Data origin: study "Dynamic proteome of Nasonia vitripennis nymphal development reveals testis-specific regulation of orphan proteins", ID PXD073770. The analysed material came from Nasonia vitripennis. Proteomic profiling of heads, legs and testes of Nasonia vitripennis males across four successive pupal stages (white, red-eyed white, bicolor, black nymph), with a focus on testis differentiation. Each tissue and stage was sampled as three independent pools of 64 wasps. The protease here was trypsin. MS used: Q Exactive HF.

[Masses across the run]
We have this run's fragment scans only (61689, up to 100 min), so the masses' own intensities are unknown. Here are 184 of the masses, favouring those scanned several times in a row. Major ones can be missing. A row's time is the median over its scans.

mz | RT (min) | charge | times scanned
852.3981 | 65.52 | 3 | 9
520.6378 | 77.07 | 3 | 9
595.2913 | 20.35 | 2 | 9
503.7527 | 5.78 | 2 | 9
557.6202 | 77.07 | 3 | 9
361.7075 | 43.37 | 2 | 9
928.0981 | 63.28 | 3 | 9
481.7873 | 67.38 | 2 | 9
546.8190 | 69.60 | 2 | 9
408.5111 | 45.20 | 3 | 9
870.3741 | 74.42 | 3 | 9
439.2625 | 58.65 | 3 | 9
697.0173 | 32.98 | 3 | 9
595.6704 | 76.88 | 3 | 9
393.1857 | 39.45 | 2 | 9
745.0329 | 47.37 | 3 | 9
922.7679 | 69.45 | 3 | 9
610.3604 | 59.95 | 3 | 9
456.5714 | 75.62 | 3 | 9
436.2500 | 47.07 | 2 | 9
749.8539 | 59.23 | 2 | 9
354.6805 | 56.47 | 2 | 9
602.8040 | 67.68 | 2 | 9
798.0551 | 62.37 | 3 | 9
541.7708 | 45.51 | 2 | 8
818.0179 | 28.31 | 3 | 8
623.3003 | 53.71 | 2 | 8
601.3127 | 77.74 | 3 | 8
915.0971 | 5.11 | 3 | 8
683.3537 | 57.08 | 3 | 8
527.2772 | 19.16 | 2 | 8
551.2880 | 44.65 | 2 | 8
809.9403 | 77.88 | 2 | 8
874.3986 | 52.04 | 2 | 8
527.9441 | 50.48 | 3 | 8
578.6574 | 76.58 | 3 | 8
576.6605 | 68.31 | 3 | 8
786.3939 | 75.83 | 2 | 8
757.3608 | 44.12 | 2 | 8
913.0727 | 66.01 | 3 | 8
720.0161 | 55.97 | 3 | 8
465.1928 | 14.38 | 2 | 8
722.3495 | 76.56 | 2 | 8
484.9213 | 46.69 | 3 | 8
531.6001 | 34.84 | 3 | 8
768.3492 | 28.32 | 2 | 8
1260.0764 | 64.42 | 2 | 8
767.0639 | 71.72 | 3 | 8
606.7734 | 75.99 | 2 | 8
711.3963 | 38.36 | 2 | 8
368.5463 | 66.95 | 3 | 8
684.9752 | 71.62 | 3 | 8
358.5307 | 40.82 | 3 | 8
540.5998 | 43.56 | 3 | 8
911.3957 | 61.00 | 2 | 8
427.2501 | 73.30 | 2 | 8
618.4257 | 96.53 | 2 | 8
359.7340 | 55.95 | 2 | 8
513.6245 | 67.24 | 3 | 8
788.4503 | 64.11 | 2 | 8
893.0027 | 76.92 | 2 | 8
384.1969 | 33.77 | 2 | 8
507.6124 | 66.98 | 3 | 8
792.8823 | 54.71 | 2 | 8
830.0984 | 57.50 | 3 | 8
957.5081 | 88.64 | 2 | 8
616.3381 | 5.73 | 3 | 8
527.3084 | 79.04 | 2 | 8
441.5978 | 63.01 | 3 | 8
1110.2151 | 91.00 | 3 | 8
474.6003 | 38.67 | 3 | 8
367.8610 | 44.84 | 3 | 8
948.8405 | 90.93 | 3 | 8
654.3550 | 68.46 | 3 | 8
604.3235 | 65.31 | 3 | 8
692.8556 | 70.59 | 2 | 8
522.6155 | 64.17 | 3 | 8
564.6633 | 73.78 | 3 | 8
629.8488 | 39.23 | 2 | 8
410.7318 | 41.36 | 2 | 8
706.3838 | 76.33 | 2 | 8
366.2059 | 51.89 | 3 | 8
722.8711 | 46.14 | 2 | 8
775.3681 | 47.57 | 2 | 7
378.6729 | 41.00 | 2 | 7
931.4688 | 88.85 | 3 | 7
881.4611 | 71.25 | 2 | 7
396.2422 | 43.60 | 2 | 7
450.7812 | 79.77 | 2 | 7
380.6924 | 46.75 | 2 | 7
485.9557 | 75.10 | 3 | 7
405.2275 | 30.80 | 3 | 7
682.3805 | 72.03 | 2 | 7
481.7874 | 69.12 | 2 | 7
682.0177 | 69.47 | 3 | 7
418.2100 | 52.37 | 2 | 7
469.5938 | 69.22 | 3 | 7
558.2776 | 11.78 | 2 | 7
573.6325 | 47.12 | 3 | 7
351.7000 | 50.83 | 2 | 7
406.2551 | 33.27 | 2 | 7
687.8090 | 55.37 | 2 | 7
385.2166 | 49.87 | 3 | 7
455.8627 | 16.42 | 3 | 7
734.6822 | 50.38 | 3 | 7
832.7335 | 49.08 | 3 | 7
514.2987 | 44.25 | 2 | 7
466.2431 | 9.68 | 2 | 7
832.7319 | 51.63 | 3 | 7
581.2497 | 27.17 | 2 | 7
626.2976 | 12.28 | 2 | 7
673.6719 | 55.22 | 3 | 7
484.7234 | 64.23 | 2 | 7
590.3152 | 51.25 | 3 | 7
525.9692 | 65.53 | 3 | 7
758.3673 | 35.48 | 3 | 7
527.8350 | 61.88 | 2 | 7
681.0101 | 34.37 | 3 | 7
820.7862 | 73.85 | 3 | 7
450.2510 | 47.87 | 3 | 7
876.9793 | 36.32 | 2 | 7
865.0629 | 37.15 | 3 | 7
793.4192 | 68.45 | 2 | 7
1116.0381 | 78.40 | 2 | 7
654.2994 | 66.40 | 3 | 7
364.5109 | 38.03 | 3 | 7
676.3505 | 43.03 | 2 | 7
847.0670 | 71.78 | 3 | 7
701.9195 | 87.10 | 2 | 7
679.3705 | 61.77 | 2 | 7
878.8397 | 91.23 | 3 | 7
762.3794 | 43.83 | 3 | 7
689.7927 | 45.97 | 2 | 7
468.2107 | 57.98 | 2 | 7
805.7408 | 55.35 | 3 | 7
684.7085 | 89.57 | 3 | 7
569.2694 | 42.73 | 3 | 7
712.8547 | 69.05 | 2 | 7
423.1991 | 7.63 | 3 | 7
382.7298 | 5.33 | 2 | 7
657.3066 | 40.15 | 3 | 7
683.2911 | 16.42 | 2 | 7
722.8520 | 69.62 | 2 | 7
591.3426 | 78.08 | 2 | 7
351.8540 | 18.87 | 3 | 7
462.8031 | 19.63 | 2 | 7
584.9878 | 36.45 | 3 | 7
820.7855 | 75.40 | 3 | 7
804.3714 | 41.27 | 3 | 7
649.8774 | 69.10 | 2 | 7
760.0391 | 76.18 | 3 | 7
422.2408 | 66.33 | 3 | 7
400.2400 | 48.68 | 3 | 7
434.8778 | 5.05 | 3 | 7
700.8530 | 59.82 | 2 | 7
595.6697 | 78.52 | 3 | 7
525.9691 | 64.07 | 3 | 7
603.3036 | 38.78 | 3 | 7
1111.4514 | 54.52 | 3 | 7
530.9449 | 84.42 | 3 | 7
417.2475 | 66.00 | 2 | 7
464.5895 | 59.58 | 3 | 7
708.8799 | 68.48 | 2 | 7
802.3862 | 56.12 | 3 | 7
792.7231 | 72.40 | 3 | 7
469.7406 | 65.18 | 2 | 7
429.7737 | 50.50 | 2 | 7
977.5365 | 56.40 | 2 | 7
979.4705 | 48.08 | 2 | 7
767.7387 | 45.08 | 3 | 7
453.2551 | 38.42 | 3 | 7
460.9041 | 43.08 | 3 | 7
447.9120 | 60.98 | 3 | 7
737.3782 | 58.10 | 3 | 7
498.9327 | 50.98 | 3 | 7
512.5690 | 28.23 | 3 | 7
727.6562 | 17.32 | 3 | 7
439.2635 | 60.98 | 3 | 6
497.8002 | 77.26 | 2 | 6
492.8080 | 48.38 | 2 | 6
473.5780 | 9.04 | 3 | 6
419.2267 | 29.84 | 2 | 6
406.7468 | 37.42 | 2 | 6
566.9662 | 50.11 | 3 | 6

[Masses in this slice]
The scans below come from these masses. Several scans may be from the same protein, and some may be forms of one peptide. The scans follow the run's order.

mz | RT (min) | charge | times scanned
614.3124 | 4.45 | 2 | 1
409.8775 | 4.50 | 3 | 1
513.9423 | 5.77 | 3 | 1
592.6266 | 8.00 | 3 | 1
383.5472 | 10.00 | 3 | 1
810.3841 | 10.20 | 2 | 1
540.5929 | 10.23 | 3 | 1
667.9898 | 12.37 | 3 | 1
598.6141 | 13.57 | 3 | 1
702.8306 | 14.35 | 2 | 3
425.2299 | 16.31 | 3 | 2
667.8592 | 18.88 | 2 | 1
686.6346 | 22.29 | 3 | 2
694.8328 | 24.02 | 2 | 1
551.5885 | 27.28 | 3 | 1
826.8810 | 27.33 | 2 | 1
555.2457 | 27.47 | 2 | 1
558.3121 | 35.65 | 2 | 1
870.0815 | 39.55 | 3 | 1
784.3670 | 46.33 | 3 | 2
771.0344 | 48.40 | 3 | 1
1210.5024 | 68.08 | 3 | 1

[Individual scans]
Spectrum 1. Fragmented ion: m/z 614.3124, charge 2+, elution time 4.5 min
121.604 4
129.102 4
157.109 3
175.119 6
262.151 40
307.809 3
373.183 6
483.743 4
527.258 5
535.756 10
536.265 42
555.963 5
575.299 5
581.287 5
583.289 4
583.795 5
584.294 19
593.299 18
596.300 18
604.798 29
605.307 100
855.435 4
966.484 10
Peak annotations: y1 at 175.119 | y2 at 262.151 | y7 at 855.435 | b3 at 373.183 | b8 at 966.484 | b8++ at 483.743 | b9++ at 527.258 | y1-H2O at 157.109 | precursor-H2O++ at 605.307
Interpretation: SERPQRPDSR
Posterior probability: 90%
Other candidates: none
From: BAT2 N-terminal domain-containing protein (A0A7M7IQ60)

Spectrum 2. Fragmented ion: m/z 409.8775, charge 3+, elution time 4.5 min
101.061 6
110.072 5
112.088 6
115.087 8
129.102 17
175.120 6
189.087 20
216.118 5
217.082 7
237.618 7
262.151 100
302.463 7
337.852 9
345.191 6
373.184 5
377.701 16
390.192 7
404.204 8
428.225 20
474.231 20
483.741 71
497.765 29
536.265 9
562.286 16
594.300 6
Same neutral mass as scan 1, in a different charge state and at about the same time. Shared peaks include scan 1's b3, b8++, y1 and y2.
Peak annotations: y1 at 175.120 | y2 at 262.151 | y4 at 474.231 | y4++ at 237.618 | y7++ at 428.225 | y8+++ at 337.852 | b2 at 217.082 | b3 at 373.184 | b6++ at 377.701 | b8++ at 483.741 | y8-NH3++ at 497.765 | y9-NH3++ at 562.286 | a2 at 189.087 | a3 at 345.191 | precursor-NH3+++ at 404.204 | internal PQRPD at 594.300 | immonium R-NH3 at 112.088
Interpretation: SERPQRPDSR
Posterior probability: 99%
Other candidates: none
From: BAT2 N-terminal domain-containing protein (A0A7M7IQ60)

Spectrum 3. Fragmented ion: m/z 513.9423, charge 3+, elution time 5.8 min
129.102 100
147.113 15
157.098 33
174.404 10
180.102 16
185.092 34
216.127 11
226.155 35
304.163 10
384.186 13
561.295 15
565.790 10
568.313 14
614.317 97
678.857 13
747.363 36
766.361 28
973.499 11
Peak annotations: y2 at 304.163 | y4 at 561.295 | y6 at 747.363 | y10++ at 565.790 | y11++ at 614.317 | b2 at 185.092 | b3++ at 157.098 | b6 at 568.313 | internal PK at 226.155
Interpretation: SPKPSAPKGEKEER
Posterior probability: 99%
Other candidates: none
From: BAT2 N-terminal domain-containing protein (A0A7M7IQ60)

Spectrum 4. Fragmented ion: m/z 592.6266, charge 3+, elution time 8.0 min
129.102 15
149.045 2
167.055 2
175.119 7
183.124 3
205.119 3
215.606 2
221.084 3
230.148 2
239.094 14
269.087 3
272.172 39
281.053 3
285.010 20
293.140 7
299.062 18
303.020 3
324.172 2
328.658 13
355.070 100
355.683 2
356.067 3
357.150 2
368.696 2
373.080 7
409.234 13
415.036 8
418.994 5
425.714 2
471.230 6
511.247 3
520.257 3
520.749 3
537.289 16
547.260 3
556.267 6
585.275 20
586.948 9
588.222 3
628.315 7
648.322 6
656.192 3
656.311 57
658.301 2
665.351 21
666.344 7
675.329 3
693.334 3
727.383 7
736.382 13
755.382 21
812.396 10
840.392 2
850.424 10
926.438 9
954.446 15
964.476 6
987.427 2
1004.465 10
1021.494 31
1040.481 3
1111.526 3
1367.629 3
Peak annotations: y1 at 175.119 | y2 at 272.172 | y3 at 409.234 | y3++ at 205.119 | y4 at 537.289 | y5 at 665.351 | y6 at 736.382 | y6++ at 368.696 | y7 at 850.424 | y7++ at 425.714 | y8 at 964.476 | y9 at 1021.494 | y9++ at 511.247 | b4 at 471.230 | b5 at 585.275 | b5++ at 293.140 | b6 at 656.311 | b6++ at 328.658 | b7 at 755.382 | b8 at 812.396 | b9 at 926.438 | b10 at 1040.481 | b10++ at 520.749 | b11 at 1111.526 | b11++ at 556.267 | b13 at 1367.629 | y4-NH3 at 520.257 | y5-NH3 at 648.322 | y9-NH3 at 1004.465 | b11-H2O++ at 547.260 | b13-H2O++ at 675.329 | a6 at 628.315 | a7 at 727.383 | precursor-NH3+++ at 586.948 | internal GNNA at 357.150
Interpretation: RENANAVGNNAQQHPR
Posterior probability: 99%
Other candidates: none
From: BAT2 N-terminal domain-containing protein (A0A7M7IQ60)

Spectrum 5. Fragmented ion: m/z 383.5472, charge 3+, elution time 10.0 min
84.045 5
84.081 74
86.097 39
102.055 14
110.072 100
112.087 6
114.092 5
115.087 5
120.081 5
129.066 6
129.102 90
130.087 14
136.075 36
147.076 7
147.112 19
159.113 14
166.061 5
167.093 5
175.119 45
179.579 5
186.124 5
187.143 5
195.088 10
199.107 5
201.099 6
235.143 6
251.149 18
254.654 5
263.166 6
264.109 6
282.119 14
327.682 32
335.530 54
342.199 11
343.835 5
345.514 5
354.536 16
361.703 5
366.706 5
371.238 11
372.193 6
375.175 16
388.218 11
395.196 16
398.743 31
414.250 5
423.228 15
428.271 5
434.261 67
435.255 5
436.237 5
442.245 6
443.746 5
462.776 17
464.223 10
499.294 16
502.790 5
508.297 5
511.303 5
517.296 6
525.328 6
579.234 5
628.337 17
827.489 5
Peak annotations: y1 at 175.119 | y3 at 428.271 | y4 at 525.328 | y4++ at 263.166 | y6++ at 342.199 | y7++ at 398.743 | y8++ at 434.261 | y9++ at 502.790 | y9+++ at 335.530 | y10+++ at 354.536 | b3 at 282.119 | y4-NH3 at 508.297 | y4-NH3++ at 254.654 | b3-H2O at 264.109 | immonium L/I at 86.097 | immonium H at 110.072 | immonium R-NH3 at 112.087
Interpretation: SGHALSAPPRR
Posterior probability: 99%
Other candidates: none
From: BAT2 N-terminal domain-containing protein (A0A7M7IQ60)

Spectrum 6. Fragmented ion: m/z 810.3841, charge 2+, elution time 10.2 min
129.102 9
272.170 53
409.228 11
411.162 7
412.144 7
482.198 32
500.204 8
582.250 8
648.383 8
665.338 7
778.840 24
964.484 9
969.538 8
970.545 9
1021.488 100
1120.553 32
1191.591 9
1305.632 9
Compared with scan 4, this peptide measures about 156.10 Da lighter. Recurring here: that scan's y2, y3, y5 and y9. Moved by the same mass: that scan's b6 to 500.204 (b5 here).
Peak annotations: y2 at 272.170 | y3 at 409.228 | y5 at 665.338 | y9 at 1021.488 | y10 at 1120.553 | y11 at 1191.591 | y12 at 1305.632 | b5 at 500.204 | b4-H2O at 411.162 | b4-NH3 at 412.144 | b5-H2O at 482.198 | b6-NH3 at 582.250
Interpretation: ENANAVGNNAQQHPR
Posterior probability: 99%
Other candidates: none
From: BAT2 N-terminal domain-containing protein (A0A7M7IQ60)

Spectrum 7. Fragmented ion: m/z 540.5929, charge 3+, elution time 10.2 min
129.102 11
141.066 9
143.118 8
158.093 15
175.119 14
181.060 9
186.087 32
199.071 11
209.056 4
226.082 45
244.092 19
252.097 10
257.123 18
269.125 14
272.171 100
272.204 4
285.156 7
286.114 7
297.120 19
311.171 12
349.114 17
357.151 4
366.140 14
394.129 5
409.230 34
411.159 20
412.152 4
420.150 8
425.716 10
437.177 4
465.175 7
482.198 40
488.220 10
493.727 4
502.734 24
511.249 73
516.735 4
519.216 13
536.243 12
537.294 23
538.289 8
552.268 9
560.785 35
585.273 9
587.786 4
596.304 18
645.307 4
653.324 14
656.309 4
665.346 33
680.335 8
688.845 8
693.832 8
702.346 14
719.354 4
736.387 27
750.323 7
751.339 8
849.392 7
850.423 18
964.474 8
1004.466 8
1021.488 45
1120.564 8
The same neutral mass as scan 6, at another charge and at about the same time. The peaks in common include that scan's y2, y3, y5, y9 and y10.
Peak annotations: y1 at 175.119 | y2 at 272.171 | y3 at 409.230 | y4 at 537.294 | y5 at 665.346 | y6 at 736.387 | y7 at 850.423 | y7++ at 425.716 | y8 at 964.474 | y9 at 1021.488 | y9++ at 511.249 | y10 at 1120.564 | y10++ at 560.785 | y11++ at 596.304 | y12++ at 653.324 | y13++ at 688.845 | b2 at 244.092 | b7 at 656.309 | y1-NH3 at 158.093 | y6-NH3 at 719.354 | y9-NH3 at 1004.466 | y9-NH3++ at 502.734 | y10-NH3++ at 552.268 | y11-NH3++ at 587.786 | y13-NH3++ at 680.335 | b2-H2O at 226.082 | b3-H2O at 297.120 | b4-H2O at 411.159 | b4-NH3 at 412.152 | b5-H2O at 482.198 | internal NA at 186.087 | internal QQ at 257.123 | internal NAV at 285.156 | internal GNN at 286.114 | internal GNNA at 357.151
Interpretation: ENANAVGNNAQQHPR
Posterior probability: 99%
Other candidates: none
From: BAT2 N-terminal domain-containing protein (A0A7M7IQ60)

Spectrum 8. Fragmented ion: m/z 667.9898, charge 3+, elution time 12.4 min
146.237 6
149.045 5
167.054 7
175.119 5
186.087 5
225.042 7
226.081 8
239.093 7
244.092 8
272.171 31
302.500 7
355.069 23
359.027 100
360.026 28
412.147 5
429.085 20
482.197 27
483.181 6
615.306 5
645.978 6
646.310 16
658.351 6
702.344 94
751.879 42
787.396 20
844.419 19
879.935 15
Compared with scan 7, the neutral mass is about 382.19 Da heavier. Shared peaks include that scan's b2, y1 and y2. Shifted by that mass, divided by the ion's charge: scan 7's y9++ to 702.344 (y12++ here), y10++ to 751.879 (y13++ here), y11++ to 787.396 (y14++ here), y12++ to 844.419 (y15++ here), y13++ to 879.935 (y16++ here).
Peak annotations: y1 at 175.119 | y2 at 272.171 | y12++ at 702.344 | y13++ at 751.879 | y14++ at 787.396 | y15++ at 844.419 | y16++ at 879.935 | b2 at 244.092 | b2-H2O at 226.081 | b4-NH3 at 412.147 | b5-H2O at 482.197 | b5-NH3 at 483.181 | internal NA at 186.087
Interpretation: ENANAVGNNAQQHPREPR
Posterior probability: 90%
Other candidates: none
From: BAT2 N-terminal domain-containing protein (A0A7M7IQ60)

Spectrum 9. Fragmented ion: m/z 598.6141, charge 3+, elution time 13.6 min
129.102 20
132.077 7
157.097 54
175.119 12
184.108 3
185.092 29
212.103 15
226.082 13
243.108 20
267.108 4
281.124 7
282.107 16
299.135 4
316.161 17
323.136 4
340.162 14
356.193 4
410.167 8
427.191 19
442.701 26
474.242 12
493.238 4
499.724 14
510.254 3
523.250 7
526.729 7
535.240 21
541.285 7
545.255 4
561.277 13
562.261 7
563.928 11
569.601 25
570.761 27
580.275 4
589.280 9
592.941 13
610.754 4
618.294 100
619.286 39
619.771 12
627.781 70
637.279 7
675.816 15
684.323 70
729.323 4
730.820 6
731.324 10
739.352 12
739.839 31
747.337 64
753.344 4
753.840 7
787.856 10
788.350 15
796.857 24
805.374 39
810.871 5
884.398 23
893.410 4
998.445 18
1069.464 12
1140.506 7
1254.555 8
Peak annotations: y1 at 175.119 | y5 at 474.242 | y6 at 561.277 | y7 at 618.294 | y8 at 747.337 | y9 at 884.398 | y9++ at 442.701 | y10 at 998.445 | y10++ at 499.724 | y11 at 1069.464 | y11++ at 535.240 | y12 at 1140.506 | y12++ at 570.761 | y13 at 1254.555 | y13++ at 627.781 | y14++ at 684.323 | y16++ at 805.374 | y17+++ at 569.601 | b2 at 185.092 | b3 at 299.135 | b4 at 427.191 | y8-H2O at 729.323 | y11-NH3++ at 526.729 | y14-NH3++ at 675.816 | y15-H2O++ at 739.352 | y15-NH3++ at 739.839 | y16-NH3++ at 796.857 | b3-H2O at 281.124 | b3-NH3 at 282.107 | b4-NH3 at 410.167 | b5-NH3 at 523.250 | b9-NH3 at 893.410 | a2 at 157.097 | precursor-NH3+++ at 592.941 | internal PN-CO at 184.108 | internal PN at 212.103 | internal NQ at 243.108 | internal HE at 267.108 | internal PNQ at 340.162 | internal NQL at 356.193
Interpretation: SPNQLNAANHEGSGGNAR
Posterior probability: 99%
Other candidates: none
From: BAT2 N-terminal domain-containing protein (A0A7M7IQ60)

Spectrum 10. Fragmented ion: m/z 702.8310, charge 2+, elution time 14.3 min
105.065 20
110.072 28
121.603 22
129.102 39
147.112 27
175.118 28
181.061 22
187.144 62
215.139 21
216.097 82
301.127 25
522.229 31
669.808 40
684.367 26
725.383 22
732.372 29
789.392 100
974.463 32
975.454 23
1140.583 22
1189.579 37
Peak annotations: y1 at 147.112 | y4 at 522.229 | y6 at 732.372 | y7 at 789.392 | y9 at 974.463 | y12 at 1189.579 | b2 at 216.097 | y1-H2O at 129.102
Interpretation: SQGSANAGPINNM(ox)K
Posterior probability: 90%
Other candidates: none
From: BAT2 N-terminal domain-containing protein (A0A7M7IQ60)

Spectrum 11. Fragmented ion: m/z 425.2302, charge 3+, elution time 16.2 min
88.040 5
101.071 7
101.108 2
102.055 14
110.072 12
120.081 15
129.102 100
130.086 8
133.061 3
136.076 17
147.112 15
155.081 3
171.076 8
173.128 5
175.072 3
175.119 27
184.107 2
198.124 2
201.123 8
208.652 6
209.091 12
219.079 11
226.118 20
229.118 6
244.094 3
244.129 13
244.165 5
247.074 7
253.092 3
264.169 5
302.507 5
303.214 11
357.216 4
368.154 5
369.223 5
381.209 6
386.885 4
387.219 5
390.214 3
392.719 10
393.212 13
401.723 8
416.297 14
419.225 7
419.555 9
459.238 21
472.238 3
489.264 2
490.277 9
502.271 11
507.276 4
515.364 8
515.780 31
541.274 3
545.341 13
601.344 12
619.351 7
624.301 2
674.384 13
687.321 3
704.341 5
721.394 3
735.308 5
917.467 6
Peak annotations: y1 at 175.119 | y2 at 303.214 | y3 at 416.297 | y3++ at 208.652 | y4 at 545.341 | y5 at 674.384 | y6++ at 401.723 | y7 at 917.467 | y7++ at 459.238 | y8++ at 515.780 | y9+++ at 386.885 | b2 at 244.129 | b3 at 357.216 | b4 at 472.238 | y4-H2O++ at 264.169 | y6-H2O++ at 392.719 | y6-NH3++ at 393.212 | b2-H2O at 226.118 | b9-H2O++ at 541.274 | a1 at 88.040 | precursor-H2O+++ at 419.225 | precursor-NH3+++ at 419.555 | immonium Q at 101.071 | immonium K at 101.108 | immonium E at 102.055 | y9+++ isotope at 387.219
Interpretation: DKLDQEEIKR
Posterior probability: 99%
Other candidates: none
From: BAT2 N-terminal domain-containing protein (A0A7M7IQ60)

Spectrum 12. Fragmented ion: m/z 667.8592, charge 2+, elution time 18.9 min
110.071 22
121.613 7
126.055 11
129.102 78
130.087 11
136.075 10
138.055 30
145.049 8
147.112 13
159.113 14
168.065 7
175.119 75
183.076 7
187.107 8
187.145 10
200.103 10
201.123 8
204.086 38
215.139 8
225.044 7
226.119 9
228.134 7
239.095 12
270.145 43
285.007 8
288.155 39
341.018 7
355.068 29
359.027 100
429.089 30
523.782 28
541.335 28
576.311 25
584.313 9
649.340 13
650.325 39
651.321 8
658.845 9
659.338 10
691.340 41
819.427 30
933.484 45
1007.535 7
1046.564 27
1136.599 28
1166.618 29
Peak annotations: y1 at 175.119 | y5 at 576.311 | y6 at 691.340 | y7 at 819.427 | y8 at 933.484 | y9 at 1046.564 | y9++ at 523.782 | b3 at 288.155 | b3-H2O at 270.145 | precursor-NH3++ at 658.845
Interpretation: SSIINKDSTVNR selected as M+1
Posterior probability: 99%
Other candidates: none
From: BAT2 N-terminal domain-containing protein (A0A7M7IQ60)

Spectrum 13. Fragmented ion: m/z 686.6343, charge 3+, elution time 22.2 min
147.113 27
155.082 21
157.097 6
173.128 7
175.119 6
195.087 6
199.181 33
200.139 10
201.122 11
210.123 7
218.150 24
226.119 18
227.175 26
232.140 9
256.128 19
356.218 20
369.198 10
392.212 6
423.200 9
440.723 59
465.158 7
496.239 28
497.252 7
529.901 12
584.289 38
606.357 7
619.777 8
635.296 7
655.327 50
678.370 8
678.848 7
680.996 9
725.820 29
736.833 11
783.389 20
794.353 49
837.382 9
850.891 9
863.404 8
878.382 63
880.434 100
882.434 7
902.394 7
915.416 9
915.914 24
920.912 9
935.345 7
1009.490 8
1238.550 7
Peak annotations: y1 at 175.119 | y2 at 232.140 | y3 at 369.198 | y4 at 497.252 | y5 at 584.289 | y6 at 655.327 | y7 at 783.389 | y8 at 880.434 | y8++ at 440.723 | y11 at 1238.550 | y11++ at 619.777 | y13++ at 736.833 | y14++ at 794.353 | b2 at 155.082 | b3 at 256.128 | y8-NH3 at 863.404 | y9-NH3++ at 496.239 | internal HG at 195.087 | internal QP at 226.119 | internal DSFD at 465.158
Interpretation: GPTSQDSFDDQPQASQHGR
Posterior probability: 99%
Other candidates: none
From: BAT2 N-terminal domain-containing protein (A0A7M7IQ60)
Probable second peptide in the scan: LLELHGDGGSAKGGEGGETGSK (3+, m/z 686.01): y1 at 147.113 | b2 at 227.175 | b3 at 356.218 | y4 at 392.212 | b5 at 606.357 | y7 at 635.296 | y10 at 878.382

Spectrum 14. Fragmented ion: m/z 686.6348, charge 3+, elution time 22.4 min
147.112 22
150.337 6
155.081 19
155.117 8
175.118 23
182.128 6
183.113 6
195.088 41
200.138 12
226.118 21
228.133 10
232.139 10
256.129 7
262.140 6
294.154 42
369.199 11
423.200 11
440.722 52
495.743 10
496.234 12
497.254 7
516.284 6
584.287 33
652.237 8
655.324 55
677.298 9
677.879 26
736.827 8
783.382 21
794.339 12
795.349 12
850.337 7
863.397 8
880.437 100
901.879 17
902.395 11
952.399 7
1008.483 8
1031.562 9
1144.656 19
Same precursor as scan 13 and at about the same time. The peaks in common include that scan's y4, y5, y6, y7, y8, y8++, y13++ and y14++.
Peak annotations: y1 at 175.118 | y2 at 232.139 | y3 at 369.199 | y4 at 497.254 | y5 at 584.287 | y6 at 655.324 | y7 at 783.382 | y8 at 880.437 | y8++ at 440.722 | y9 at 1008.483 | y13++ at 736.827 | y14++ at 794.339 | y16++ at 901.879 | y17++ at 952.399 | b2 at 155.081 | b3 at 256.129 | y8-NH3 at 863.397 | y9-H2O++ at 495.743 | y9-NH3++ at 496.234 | a3 at 228.133 | internal HG at 195.088 | internal QP at 226.118
Interpretation: GPTSQDSFDDQPQASQHGR
Posterior probability: 99%
Other candidates: none
From: BAT2 N-terminal domain-containing protein (A0A7M7IQ60)

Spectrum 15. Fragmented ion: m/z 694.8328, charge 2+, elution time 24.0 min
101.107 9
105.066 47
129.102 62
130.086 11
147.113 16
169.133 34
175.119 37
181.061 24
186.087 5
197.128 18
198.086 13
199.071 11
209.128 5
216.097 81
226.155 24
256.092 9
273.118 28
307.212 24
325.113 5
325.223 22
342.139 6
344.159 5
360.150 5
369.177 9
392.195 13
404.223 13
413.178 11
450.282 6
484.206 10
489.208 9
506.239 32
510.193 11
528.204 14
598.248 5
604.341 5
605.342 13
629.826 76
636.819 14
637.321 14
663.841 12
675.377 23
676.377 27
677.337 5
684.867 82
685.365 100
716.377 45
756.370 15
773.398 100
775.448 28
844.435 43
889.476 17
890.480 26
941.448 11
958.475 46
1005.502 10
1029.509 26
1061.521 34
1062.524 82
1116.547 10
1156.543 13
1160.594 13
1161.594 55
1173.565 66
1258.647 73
Compared with scan 10, this peptide measures about 16.00 Da lighter. Shared peaks include that scan's b2 and y1. Moved by the same mass: that scan's y4 to 506.239, y6 to 716.377, y7 to 773.398, y9 to 958.475, y12 to 1173.565.
Peak annotations: y1 at 147.113 | y3 at 392.195 | y4 at 506.239 | y6 at 716.377 | y7 at 773.398 | y8 at 844.435 | y9 at 958.475 | y10 at 1029.509 | y11 at 1116.547 | y12 at 1173.565 | b2 at 216.097 | b3 at 273.118 | b4 at 360.150 | y1-H2O at 129.102 | y1-NH3 at 130.086 | y4-NH3 at 489.208 | y7-NH3 at 756.370 | y9-NH3 at 941.448 | y12-NH3 at 1156.543 | b2-H2O at 198.086 | b2-NH3 at 199.071 | b3-NH3 at 256.092 | b4-H2O at 342.139 | b5-H2O at 413.178 | b6-NH3 at 528.204 | internal QGSA at 344.159 | immonium K at 101.107
Interpretation: SQGSANAGPINNMK
Posterior probability: 99%
Other candidates: none
From: BAT2 N-terminal domain-containing protein (A0A7M7IQ60)
Probable second peptide in the scan: KPVGDDVATVTQR (2+, m/z 693.37): y1 at 175.119 | b2 at 226.155 | b3 at 325.223 | y3 at 404.223 | y5 at 604.341 | y6 at 675.377 | y8 at 889.476 | y10 at 1061.521 | y11 at 1160.594

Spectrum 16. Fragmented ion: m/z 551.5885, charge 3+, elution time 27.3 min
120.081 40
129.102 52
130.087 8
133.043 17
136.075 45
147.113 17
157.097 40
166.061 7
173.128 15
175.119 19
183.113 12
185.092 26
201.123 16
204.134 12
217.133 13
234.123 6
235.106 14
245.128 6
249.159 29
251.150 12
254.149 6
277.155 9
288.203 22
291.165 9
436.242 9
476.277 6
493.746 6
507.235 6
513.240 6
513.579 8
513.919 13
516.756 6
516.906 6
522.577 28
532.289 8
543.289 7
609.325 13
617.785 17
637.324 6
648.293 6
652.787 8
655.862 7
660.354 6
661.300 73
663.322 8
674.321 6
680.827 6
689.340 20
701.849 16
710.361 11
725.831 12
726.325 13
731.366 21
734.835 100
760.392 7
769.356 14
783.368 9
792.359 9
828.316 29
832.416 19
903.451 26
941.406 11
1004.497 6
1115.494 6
Peak annotations: y1 at 147.113 | y2 at 204.134 | y3 at 291.165 | y6 at 648.293 | y9++ at 516.756 | y11++ at 617.785 | y12++ at 661.300 | y13++ at 734.835 | y14++ at 783.368 | y14+++ at 522.577 | b2 at 185.092 | y1-H2O at 129.102 | y1-NH3 at 130.087 | y12-NH3++ at 652.787 | y13-H2O++ at 725.831 | y13-NH3++ at 726.325 | a2 at 157.097 | immonium F at 120.081
Interpretation: SPFSSDRIDENNSGK
Posterior probability: 99%
Other candidates: none
From: BAT2 N-terminal domain-containing protein (A0A7M7IQ60)

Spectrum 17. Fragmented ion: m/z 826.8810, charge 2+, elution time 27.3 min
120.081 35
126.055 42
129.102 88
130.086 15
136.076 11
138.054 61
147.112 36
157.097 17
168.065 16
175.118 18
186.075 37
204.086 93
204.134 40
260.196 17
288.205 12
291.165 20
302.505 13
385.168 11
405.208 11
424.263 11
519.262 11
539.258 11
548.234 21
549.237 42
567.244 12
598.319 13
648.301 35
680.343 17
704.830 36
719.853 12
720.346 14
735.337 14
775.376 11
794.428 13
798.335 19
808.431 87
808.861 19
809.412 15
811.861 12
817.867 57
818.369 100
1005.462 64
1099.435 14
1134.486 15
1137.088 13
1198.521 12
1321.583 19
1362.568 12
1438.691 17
Same neutral mass as scan 16, in a different charge state and at about the same time. Shared peaks include that scan's y1, y2, y3 and y6.
Peak annotations: y1 at 147.112 | y2 at 204.134 | y3 at 291.165 | y4 at 405.208 | y5 at 519.262 | y6 at 648.301 | y12 at 1321.583 | b9 at 1005.462 | b10 at 1134.486 | b12 at 1362.568 | y1-H2O at 129.102 | y1-NH3 at 130.086 | a2 at 157.097 | precursor-H2O++ at 817.867 | precursor-NH3++ at 818.369 | immonium F at 120.081
Interpretation: SPFSSDRIDENNSGK
Posterior probability: 99%
Other candidates: none
From: BAT2 N-terminal domain-containing protein (A0A7M7IQ60)

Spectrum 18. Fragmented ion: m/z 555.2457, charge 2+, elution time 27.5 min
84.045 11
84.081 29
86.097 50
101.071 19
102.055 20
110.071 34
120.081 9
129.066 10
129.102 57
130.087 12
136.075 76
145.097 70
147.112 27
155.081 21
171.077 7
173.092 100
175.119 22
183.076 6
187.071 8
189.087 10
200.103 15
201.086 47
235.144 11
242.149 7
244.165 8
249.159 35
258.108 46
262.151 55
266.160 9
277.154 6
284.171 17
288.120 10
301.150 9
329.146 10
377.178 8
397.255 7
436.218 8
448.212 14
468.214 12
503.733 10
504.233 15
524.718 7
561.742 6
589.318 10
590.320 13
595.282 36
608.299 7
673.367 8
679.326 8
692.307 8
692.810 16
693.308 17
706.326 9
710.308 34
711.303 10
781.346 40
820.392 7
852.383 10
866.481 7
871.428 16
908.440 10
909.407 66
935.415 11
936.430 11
Peak annotations: y1 at 175.119 | y2 at 262.151 | y3 at 377.178 | y4 at 448.212 | y5 at 595.282 | y6 at 710.308 | y7 at 781.346 | y8 at 852.383 | y9 at 909.407 | b2 at 201.086 | b3 at 258.108 | b4 at 329.146 | b2-H2O at 183.076 | a2 at 173.092 | a4 at 301.150 | internal GAA at 200.103 | immonium E-H2O at 84.045 | immonium E at 102.055 | immonium F at 120.081
Interpretation: AEGAADFADSR
Posterior probability: 99%
Other candidates: none
From: BAT2 N-terminal domain-containing protein (A0A7M7IQ60)

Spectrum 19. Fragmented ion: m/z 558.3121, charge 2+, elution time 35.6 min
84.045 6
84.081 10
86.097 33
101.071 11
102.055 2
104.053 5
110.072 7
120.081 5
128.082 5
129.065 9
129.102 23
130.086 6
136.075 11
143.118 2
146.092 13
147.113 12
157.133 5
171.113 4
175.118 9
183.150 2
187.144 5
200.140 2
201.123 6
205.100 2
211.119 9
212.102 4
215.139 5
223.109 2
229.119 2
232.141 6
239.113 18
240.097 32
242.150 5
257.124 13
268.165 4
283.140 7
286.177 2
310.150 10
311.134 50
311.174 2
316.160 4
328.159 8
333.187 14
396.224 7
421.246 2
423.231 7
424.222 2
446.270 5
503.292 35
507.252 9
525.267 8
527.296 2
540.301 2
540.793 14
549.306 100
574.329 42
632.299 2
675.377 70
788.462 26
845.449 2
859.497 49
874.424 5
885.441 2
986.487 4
Peak annotations: y1 at 175.118 | y2 at 232.141 | y3 at 333.187 | y4 at 446.270 | y5 at 503.292 | y6 at 574.329 | y7 at 675.377 | y8 at 788.462 | y9 at 859.497 | b2 at 257.124 | b3 at 328.159 | y3-NH3 at 316.160 | y9-H2O++ at 421.246 | b2-H2O at 239.113 | b2-NH3 at 240.097 | b3-H2O at 310.150 | b3-NH3 at 311.134 | b4-H2O at 423.231 | b4-NH3 at 424.222 | b5-NH3 at 525.267 | a1 at 101.071 | precursor-H2O++ at 549.306 | internal AG at 129.065 | internal GI-CO at 143.118 | internal GI at 171.113 | internal LT-CO at 187.144 | internal LT at 215.139 | internal AGI at 242.150 | internal ALT-H2O at 268.165 | internal ALT at 286.177 | immonium Q-NH3 at 84.045 | immonium L/I at 86.097
Interpretation: QQALTAGITGR
Posterior probability: 99%
Other candidates: none
From: BAT2 N-terminal domain-containing protein (A0A7M7IQ60)

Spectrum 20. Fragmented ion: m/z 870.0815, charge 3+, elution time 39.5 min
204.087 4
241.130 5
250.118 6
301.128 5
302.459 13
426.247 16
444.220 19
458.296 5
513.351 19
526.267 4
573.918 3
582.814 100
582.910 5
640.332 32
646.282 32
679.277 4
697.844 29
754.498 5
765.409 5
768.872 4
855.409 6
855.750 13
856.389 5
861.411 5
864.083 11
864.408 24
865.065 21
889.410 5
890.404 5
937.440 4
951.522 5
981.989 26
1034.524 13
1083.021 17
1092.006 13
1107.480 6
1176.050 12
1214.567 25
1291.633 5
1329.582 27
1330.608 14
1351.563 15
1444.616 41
Peak annotations: y4 at 426.247 | y11++ at 526.267 | y12++ at 582.814 | y13++ at 640.332 | y14++ at 697.844 | y20++ at 981.989 | y22++ at 1083.021 | y24++ at 1176.050 | b4 at 444.220 | b6 at 646.282 | b9 at 889.410 | b12 at 1214.567 | b13 at 1329.582 | b14 at 1444.616 | b17++ at 856.389 | b22++ at 1092.006 | y7-H2O at 765.409 | y11-NH3 at 1034.524 | b2-NH3 at 241.130 | a9 at 861.411 | precursor-H2O+++ at 864.083 | precursor-NH3+++ at 864.408
Interpretation: TRADSDVSGPLDDDLGPGGNSRPGPR
Posterior probability: 90%
Other candidates: none
From: BAT2 N-terminal domain-containing protein (A0A7M7IQ60)

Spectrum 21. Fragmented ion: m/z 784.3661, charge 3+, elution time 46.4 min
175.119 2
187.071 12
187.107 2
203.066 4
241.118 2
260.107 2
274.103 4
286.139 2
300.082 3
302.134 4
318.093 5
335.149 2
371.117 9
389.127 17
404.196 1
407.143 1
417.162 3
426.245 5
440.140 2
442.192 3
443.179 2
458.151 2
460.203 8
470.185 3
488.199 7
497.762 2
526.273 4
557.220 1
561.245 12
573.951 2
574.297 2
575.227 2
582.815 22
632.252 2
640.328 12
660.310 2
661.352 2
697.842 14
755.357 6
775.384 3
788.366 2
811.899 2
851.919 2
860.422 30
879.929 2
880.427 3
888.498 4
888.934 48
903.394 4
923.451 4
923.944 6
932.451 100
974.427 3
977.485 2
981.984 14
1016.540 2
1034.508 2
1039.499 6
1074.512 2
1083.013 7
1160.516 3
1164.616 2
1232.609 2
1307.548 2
Relative to scan 20, the neutral mass is about 257.15 Da lighter. Shared peaks include that scan's y4, y11++, y12++, y13++, y14++, y20++ and y22++. Moved by the same mass: that scan's b4 to 187.071 (b2 here), b6 to 389.127 (b4 here), b9 to 632.252 (b7 here).
Peak annotations: y1 at 175.119 | y4 at 426.245 | y10++ at 497.762 | y11++ at 526.273 | y12 at 1164.616 | y12++ at 582.815 | y13++ at 640.328 | y14++ at 697.842 | y15++ at 755.357 | y16++ at 811.899 | y17++ at 860.422 | y18++ at 888.934 | y19++ at 932.451 | y20++ at 981.984 | y21++ at 1039.499 | y22++ at 1083.013 | b2 at 187.071 | b3 at 274.103 | b4 at 389.127 | b5 at 488.199 | b6 at 575.227 | b7 at 632.252 | y10-NH3 at 977.485 | y11-NH3 at 1034.508 | y12-NH3++ at 574.297 | y18-H2O++ at 879.929 | y19-H2O++ at 923.451 | y19-NH3++ at 923.944 | b4-H2O at 371.117 | b5-H2O at 470.185 | b6-H2O at 557.220 | a5 at 460.203 | internal VS at 187.107 | internal DS at 203.066 | internal DLG at 286.139 | internal DSD-H2O at 300.082 | internal SDV at 302.134 | internal DSD at 318.093 | internal DSDV at 417.162 | y18-H2O++ isotope at 880.427
Interpretation: ADSDVSGPLDDDLGPGGNSRPGPR
Posterior probability: 99%
Other candidates: none
From: BAT2 N-terminal domain-containing protein (A0A7M7IQ60)
Probable second peptide in the scan: VC(cam)M(ox)WADQVPEC(cam)R (2+, m/z 783.83): b2 at 260.107 | y2 at 335.149 | b3 at 407.143 | y4 at 561.245 | y5 at 660.310 | y6 at 788.366 | y7 at 903.394 | y9 at 1160.516 | y10 at 1307.548

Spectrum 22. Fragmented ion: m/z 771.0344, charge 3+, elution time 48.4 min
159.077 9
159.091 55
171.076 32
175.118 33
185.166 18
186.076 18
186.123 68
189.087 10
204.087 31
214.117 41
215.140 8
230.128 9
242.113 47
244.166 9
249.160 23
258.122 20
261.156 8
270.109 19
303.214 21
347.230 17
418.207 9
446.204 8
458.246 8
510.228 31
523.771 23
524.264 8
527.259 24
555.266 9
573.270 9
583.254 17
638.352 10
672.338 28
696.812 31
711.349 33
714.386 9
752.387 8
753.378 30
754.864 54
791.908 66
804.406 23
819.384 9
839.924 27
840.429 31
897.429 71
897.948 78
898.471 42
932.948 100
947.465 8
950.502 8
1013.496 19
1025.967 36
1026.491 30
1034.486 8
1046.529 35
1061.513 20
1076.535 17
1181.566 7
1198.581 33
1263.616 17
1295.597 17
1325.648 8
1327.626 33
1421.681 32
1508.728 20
Peak annotations: y1 at 175.118 | y2 at 303.214 | y6 at 819.384 | y7 at 947.465 | y8 at 1076.535 | y11 at 1421.681 | y11++ at 711.349 | y12 at 1508.728 | y12++ at 754.864 | y13++ at 804.406 | y14++ at 839.924 | y15++ at 897.429 | y16++ at 932.948 | y18++ at 1061.513 | b2 at 189.087 | b4 at 446.204 | y5-H2O at 672.338 | b2-H2O at 171.076 | b3-H2O at 242.113 | a4 at 418.207 | immonium W at 159.091 | y14++ isotope at 840.429
Interpretation: STAWADAVSPTFEKEEEEKR selected as M+1
Posterior probability: 99%
Other candidates: none
From: BAT2 N-terminal domain-containing protein (A0A7M7IQ60)

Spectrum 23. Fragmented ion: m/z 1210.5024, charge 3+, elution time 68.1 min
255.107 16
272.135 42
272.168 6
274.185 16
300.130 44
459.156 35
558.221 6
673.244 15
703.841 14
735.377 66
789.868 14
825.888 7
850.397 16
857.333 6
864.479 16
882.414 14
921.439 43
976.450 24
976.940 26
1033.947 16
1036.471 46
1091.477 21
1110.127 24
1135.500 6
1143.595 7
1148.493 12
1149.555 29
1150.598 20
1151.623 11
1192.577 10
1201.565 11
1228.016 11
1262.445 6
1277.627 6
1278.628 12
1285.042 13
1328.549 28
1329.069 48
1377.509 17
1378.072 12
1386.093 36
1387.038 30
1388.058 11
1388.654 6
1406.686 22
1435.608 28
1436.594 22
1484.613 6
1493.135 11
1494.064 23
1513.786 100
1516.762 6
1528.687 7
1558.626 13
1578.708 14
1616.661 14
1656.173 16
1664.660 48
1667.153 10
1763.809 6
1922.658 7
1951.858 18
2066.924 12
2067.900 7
Peak annotations: y2 at 274.185 | y6 at 735.377 | y7 at 850.397 | y8 at 921.439 | y9 at 1036.471 | y10 at 1149.555 | y11 at 1277.627 | y12 at 1406.686 | y12++ at 703.841 | y14 at 1578.708 | y14++ at 789.868 | y16 at 1763.809 | y16++ at 882.414 | y18 at 1951.858 | y18++ at 976.450 | y19 at 2066.924 | y19++ at 1033.947 | y20++ at 1091.477 | y22++ at 1228.016 | y23++ at 1285.042 | y24++ at 1328.549 | y25++ at 1386.093 | y26++ at 1435.608 | y27++ at 1493.135 | y28++ at 1558.626 | y30++ at 1664.660 | b4 at 300.130 | b9 at 857.333 | y12-H2O at 1388.654 | y27-NH3++ at 1484.613 | y30-NH3++ at 1656.173 | a4 at 272.135 | internal PDMDV at 558.221 | internal PDMDVD at 673.244 | y11 isotope at 1278.628
Interpretation: GGNAPDMDVDSNC(cam)IDDGMNAGDEKIDADGFQEVR selected as M+2
Posterior probability: 99%
Other candidates: none
From: BAT2 N-terminal domain-containing protein (A0A7M7IQ60)

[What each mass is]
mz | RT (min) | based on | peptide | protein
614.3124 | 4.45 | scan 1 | SERPQRPDSR | BAT2 N-terminal domain-containing protein (A0A7M7IQ60)
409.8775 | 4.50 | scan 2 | SERPQRPDSR | BAT2 N-terminal domain-containing protein (A0A7M7IQ60)
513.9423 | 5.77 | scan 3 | SPKPSAPKGEKEER | BAT2 N-terminal domain-containing protein (A0A7M7IQ60)
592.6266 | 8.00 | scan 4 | RENANAVGNNAQQHPR | BAT2 N-terminal domain-containing protein (A0A7M7IQ60)
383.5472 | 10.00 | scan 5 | SGHALSAPPRR | BAT2 N-terminal domain-containing protein (A0A7M7IQ60)
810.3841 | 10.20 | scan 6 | ENANAVGNNAQQHPR | BAT2 N-terminal domain-containing protein (A0A7M7IQ60)
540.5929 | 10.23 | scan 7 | ENANAVGNNAQQHPR | BAT2 N-terminal domain-containing protein (A0A7M7IQ60)
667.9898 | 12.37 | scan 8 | ENANAVGNNAQQHPREPR | BAT2 N-terminal domain-containing protein (A0A7M7IQ60)
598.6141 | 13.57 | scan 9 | SPNQLNAANHEGSGGNAR | BAT2 N-terminal domain-containing protein (A0A7M7IQ60)
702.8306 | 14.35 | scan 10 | SQGSANAGPINNM(ox)K | BAT2 N-terminal domain-containing protein (A0A7M7IQ60)
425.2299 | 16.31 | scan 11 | DKLDQEEIKR | BAT2 N-terminal domain-containing protein (A0A7M7IQ60)
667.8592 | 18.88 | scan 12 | SSIINKDSTVNR selected as M+1 | BAT2 N-terminal domain-containing protein (A0A7M7IQ60)
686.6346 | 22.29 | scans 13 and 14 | GPTSQDSFDDQPQASQHGR | BAT2 N-terminal domain-containing protein (A0A7M7IQ60)
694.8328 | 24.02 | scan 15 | SQGSANAGPINNMK | BAT2 N-terminal domain-containing protein (A0A7M7IQ60)
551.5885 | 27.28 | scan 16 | SPFSSDRIDENNSGK | BAT2 N-terminal domain-containing protein (A0A7M7IQ60)
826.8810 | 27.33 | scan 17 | SPFSSDRIDENNSGK | BAT2 N-terminal domain-containing protein (A0A7M7IQ60)
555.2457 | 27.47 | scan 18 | AEGAADFADSR | BAT2 N-terminal domain-containing protein (A0A7M7IQ60)
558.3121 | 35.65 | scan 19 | QQALTAGITGR | BAT2 N-terminal domain-containing protein (A0A7M7IQ60)
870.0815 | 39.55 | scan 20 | TRADSDVSGPLDDDLGPGGNSRPGPR | BAT2 N-terminal domain-containing protein (A0A7M7IQ60)
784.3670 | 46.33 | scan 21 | ADSDVSGPLDDDLGPGGNSRPGPR | BAT2 N-terminal domain-containing protein (A0A7M7IQ60)
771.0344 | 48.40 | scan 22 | STAWADAVSPTFEKEEEEKR selected as M+1 | BAT2 N-terminal domain-containing protein (A0A7M7IQ60)
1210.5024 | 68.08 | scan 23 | GGNAPDMDVDSNC(cam)IDDGMNAGDEKIDADGFQEVR selected as M+2 | BAT2 N-terminal domain-containing protein (A0A7M7IQ60)

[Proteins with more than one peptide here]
- Scans 1, 2, 3, 4, 5, 6, 7, 8, 9, 10, 11, 12, 13, 14, 15, 16, 17, 18, 19, 20, 21, 22 and 23: 18 peptides of BAT2 N-terminal domain-containing protein (A0A7M7IQ60). These scans cover residues 775-811, 920-938, 983-992, 1075-1084, 1136-1155, 1343-1356, 1424-1434, 1486-1500, 1533-1543, 1547-1564, 1643-1661, 1740-1765 and 1794-1827 of its 2867 residues.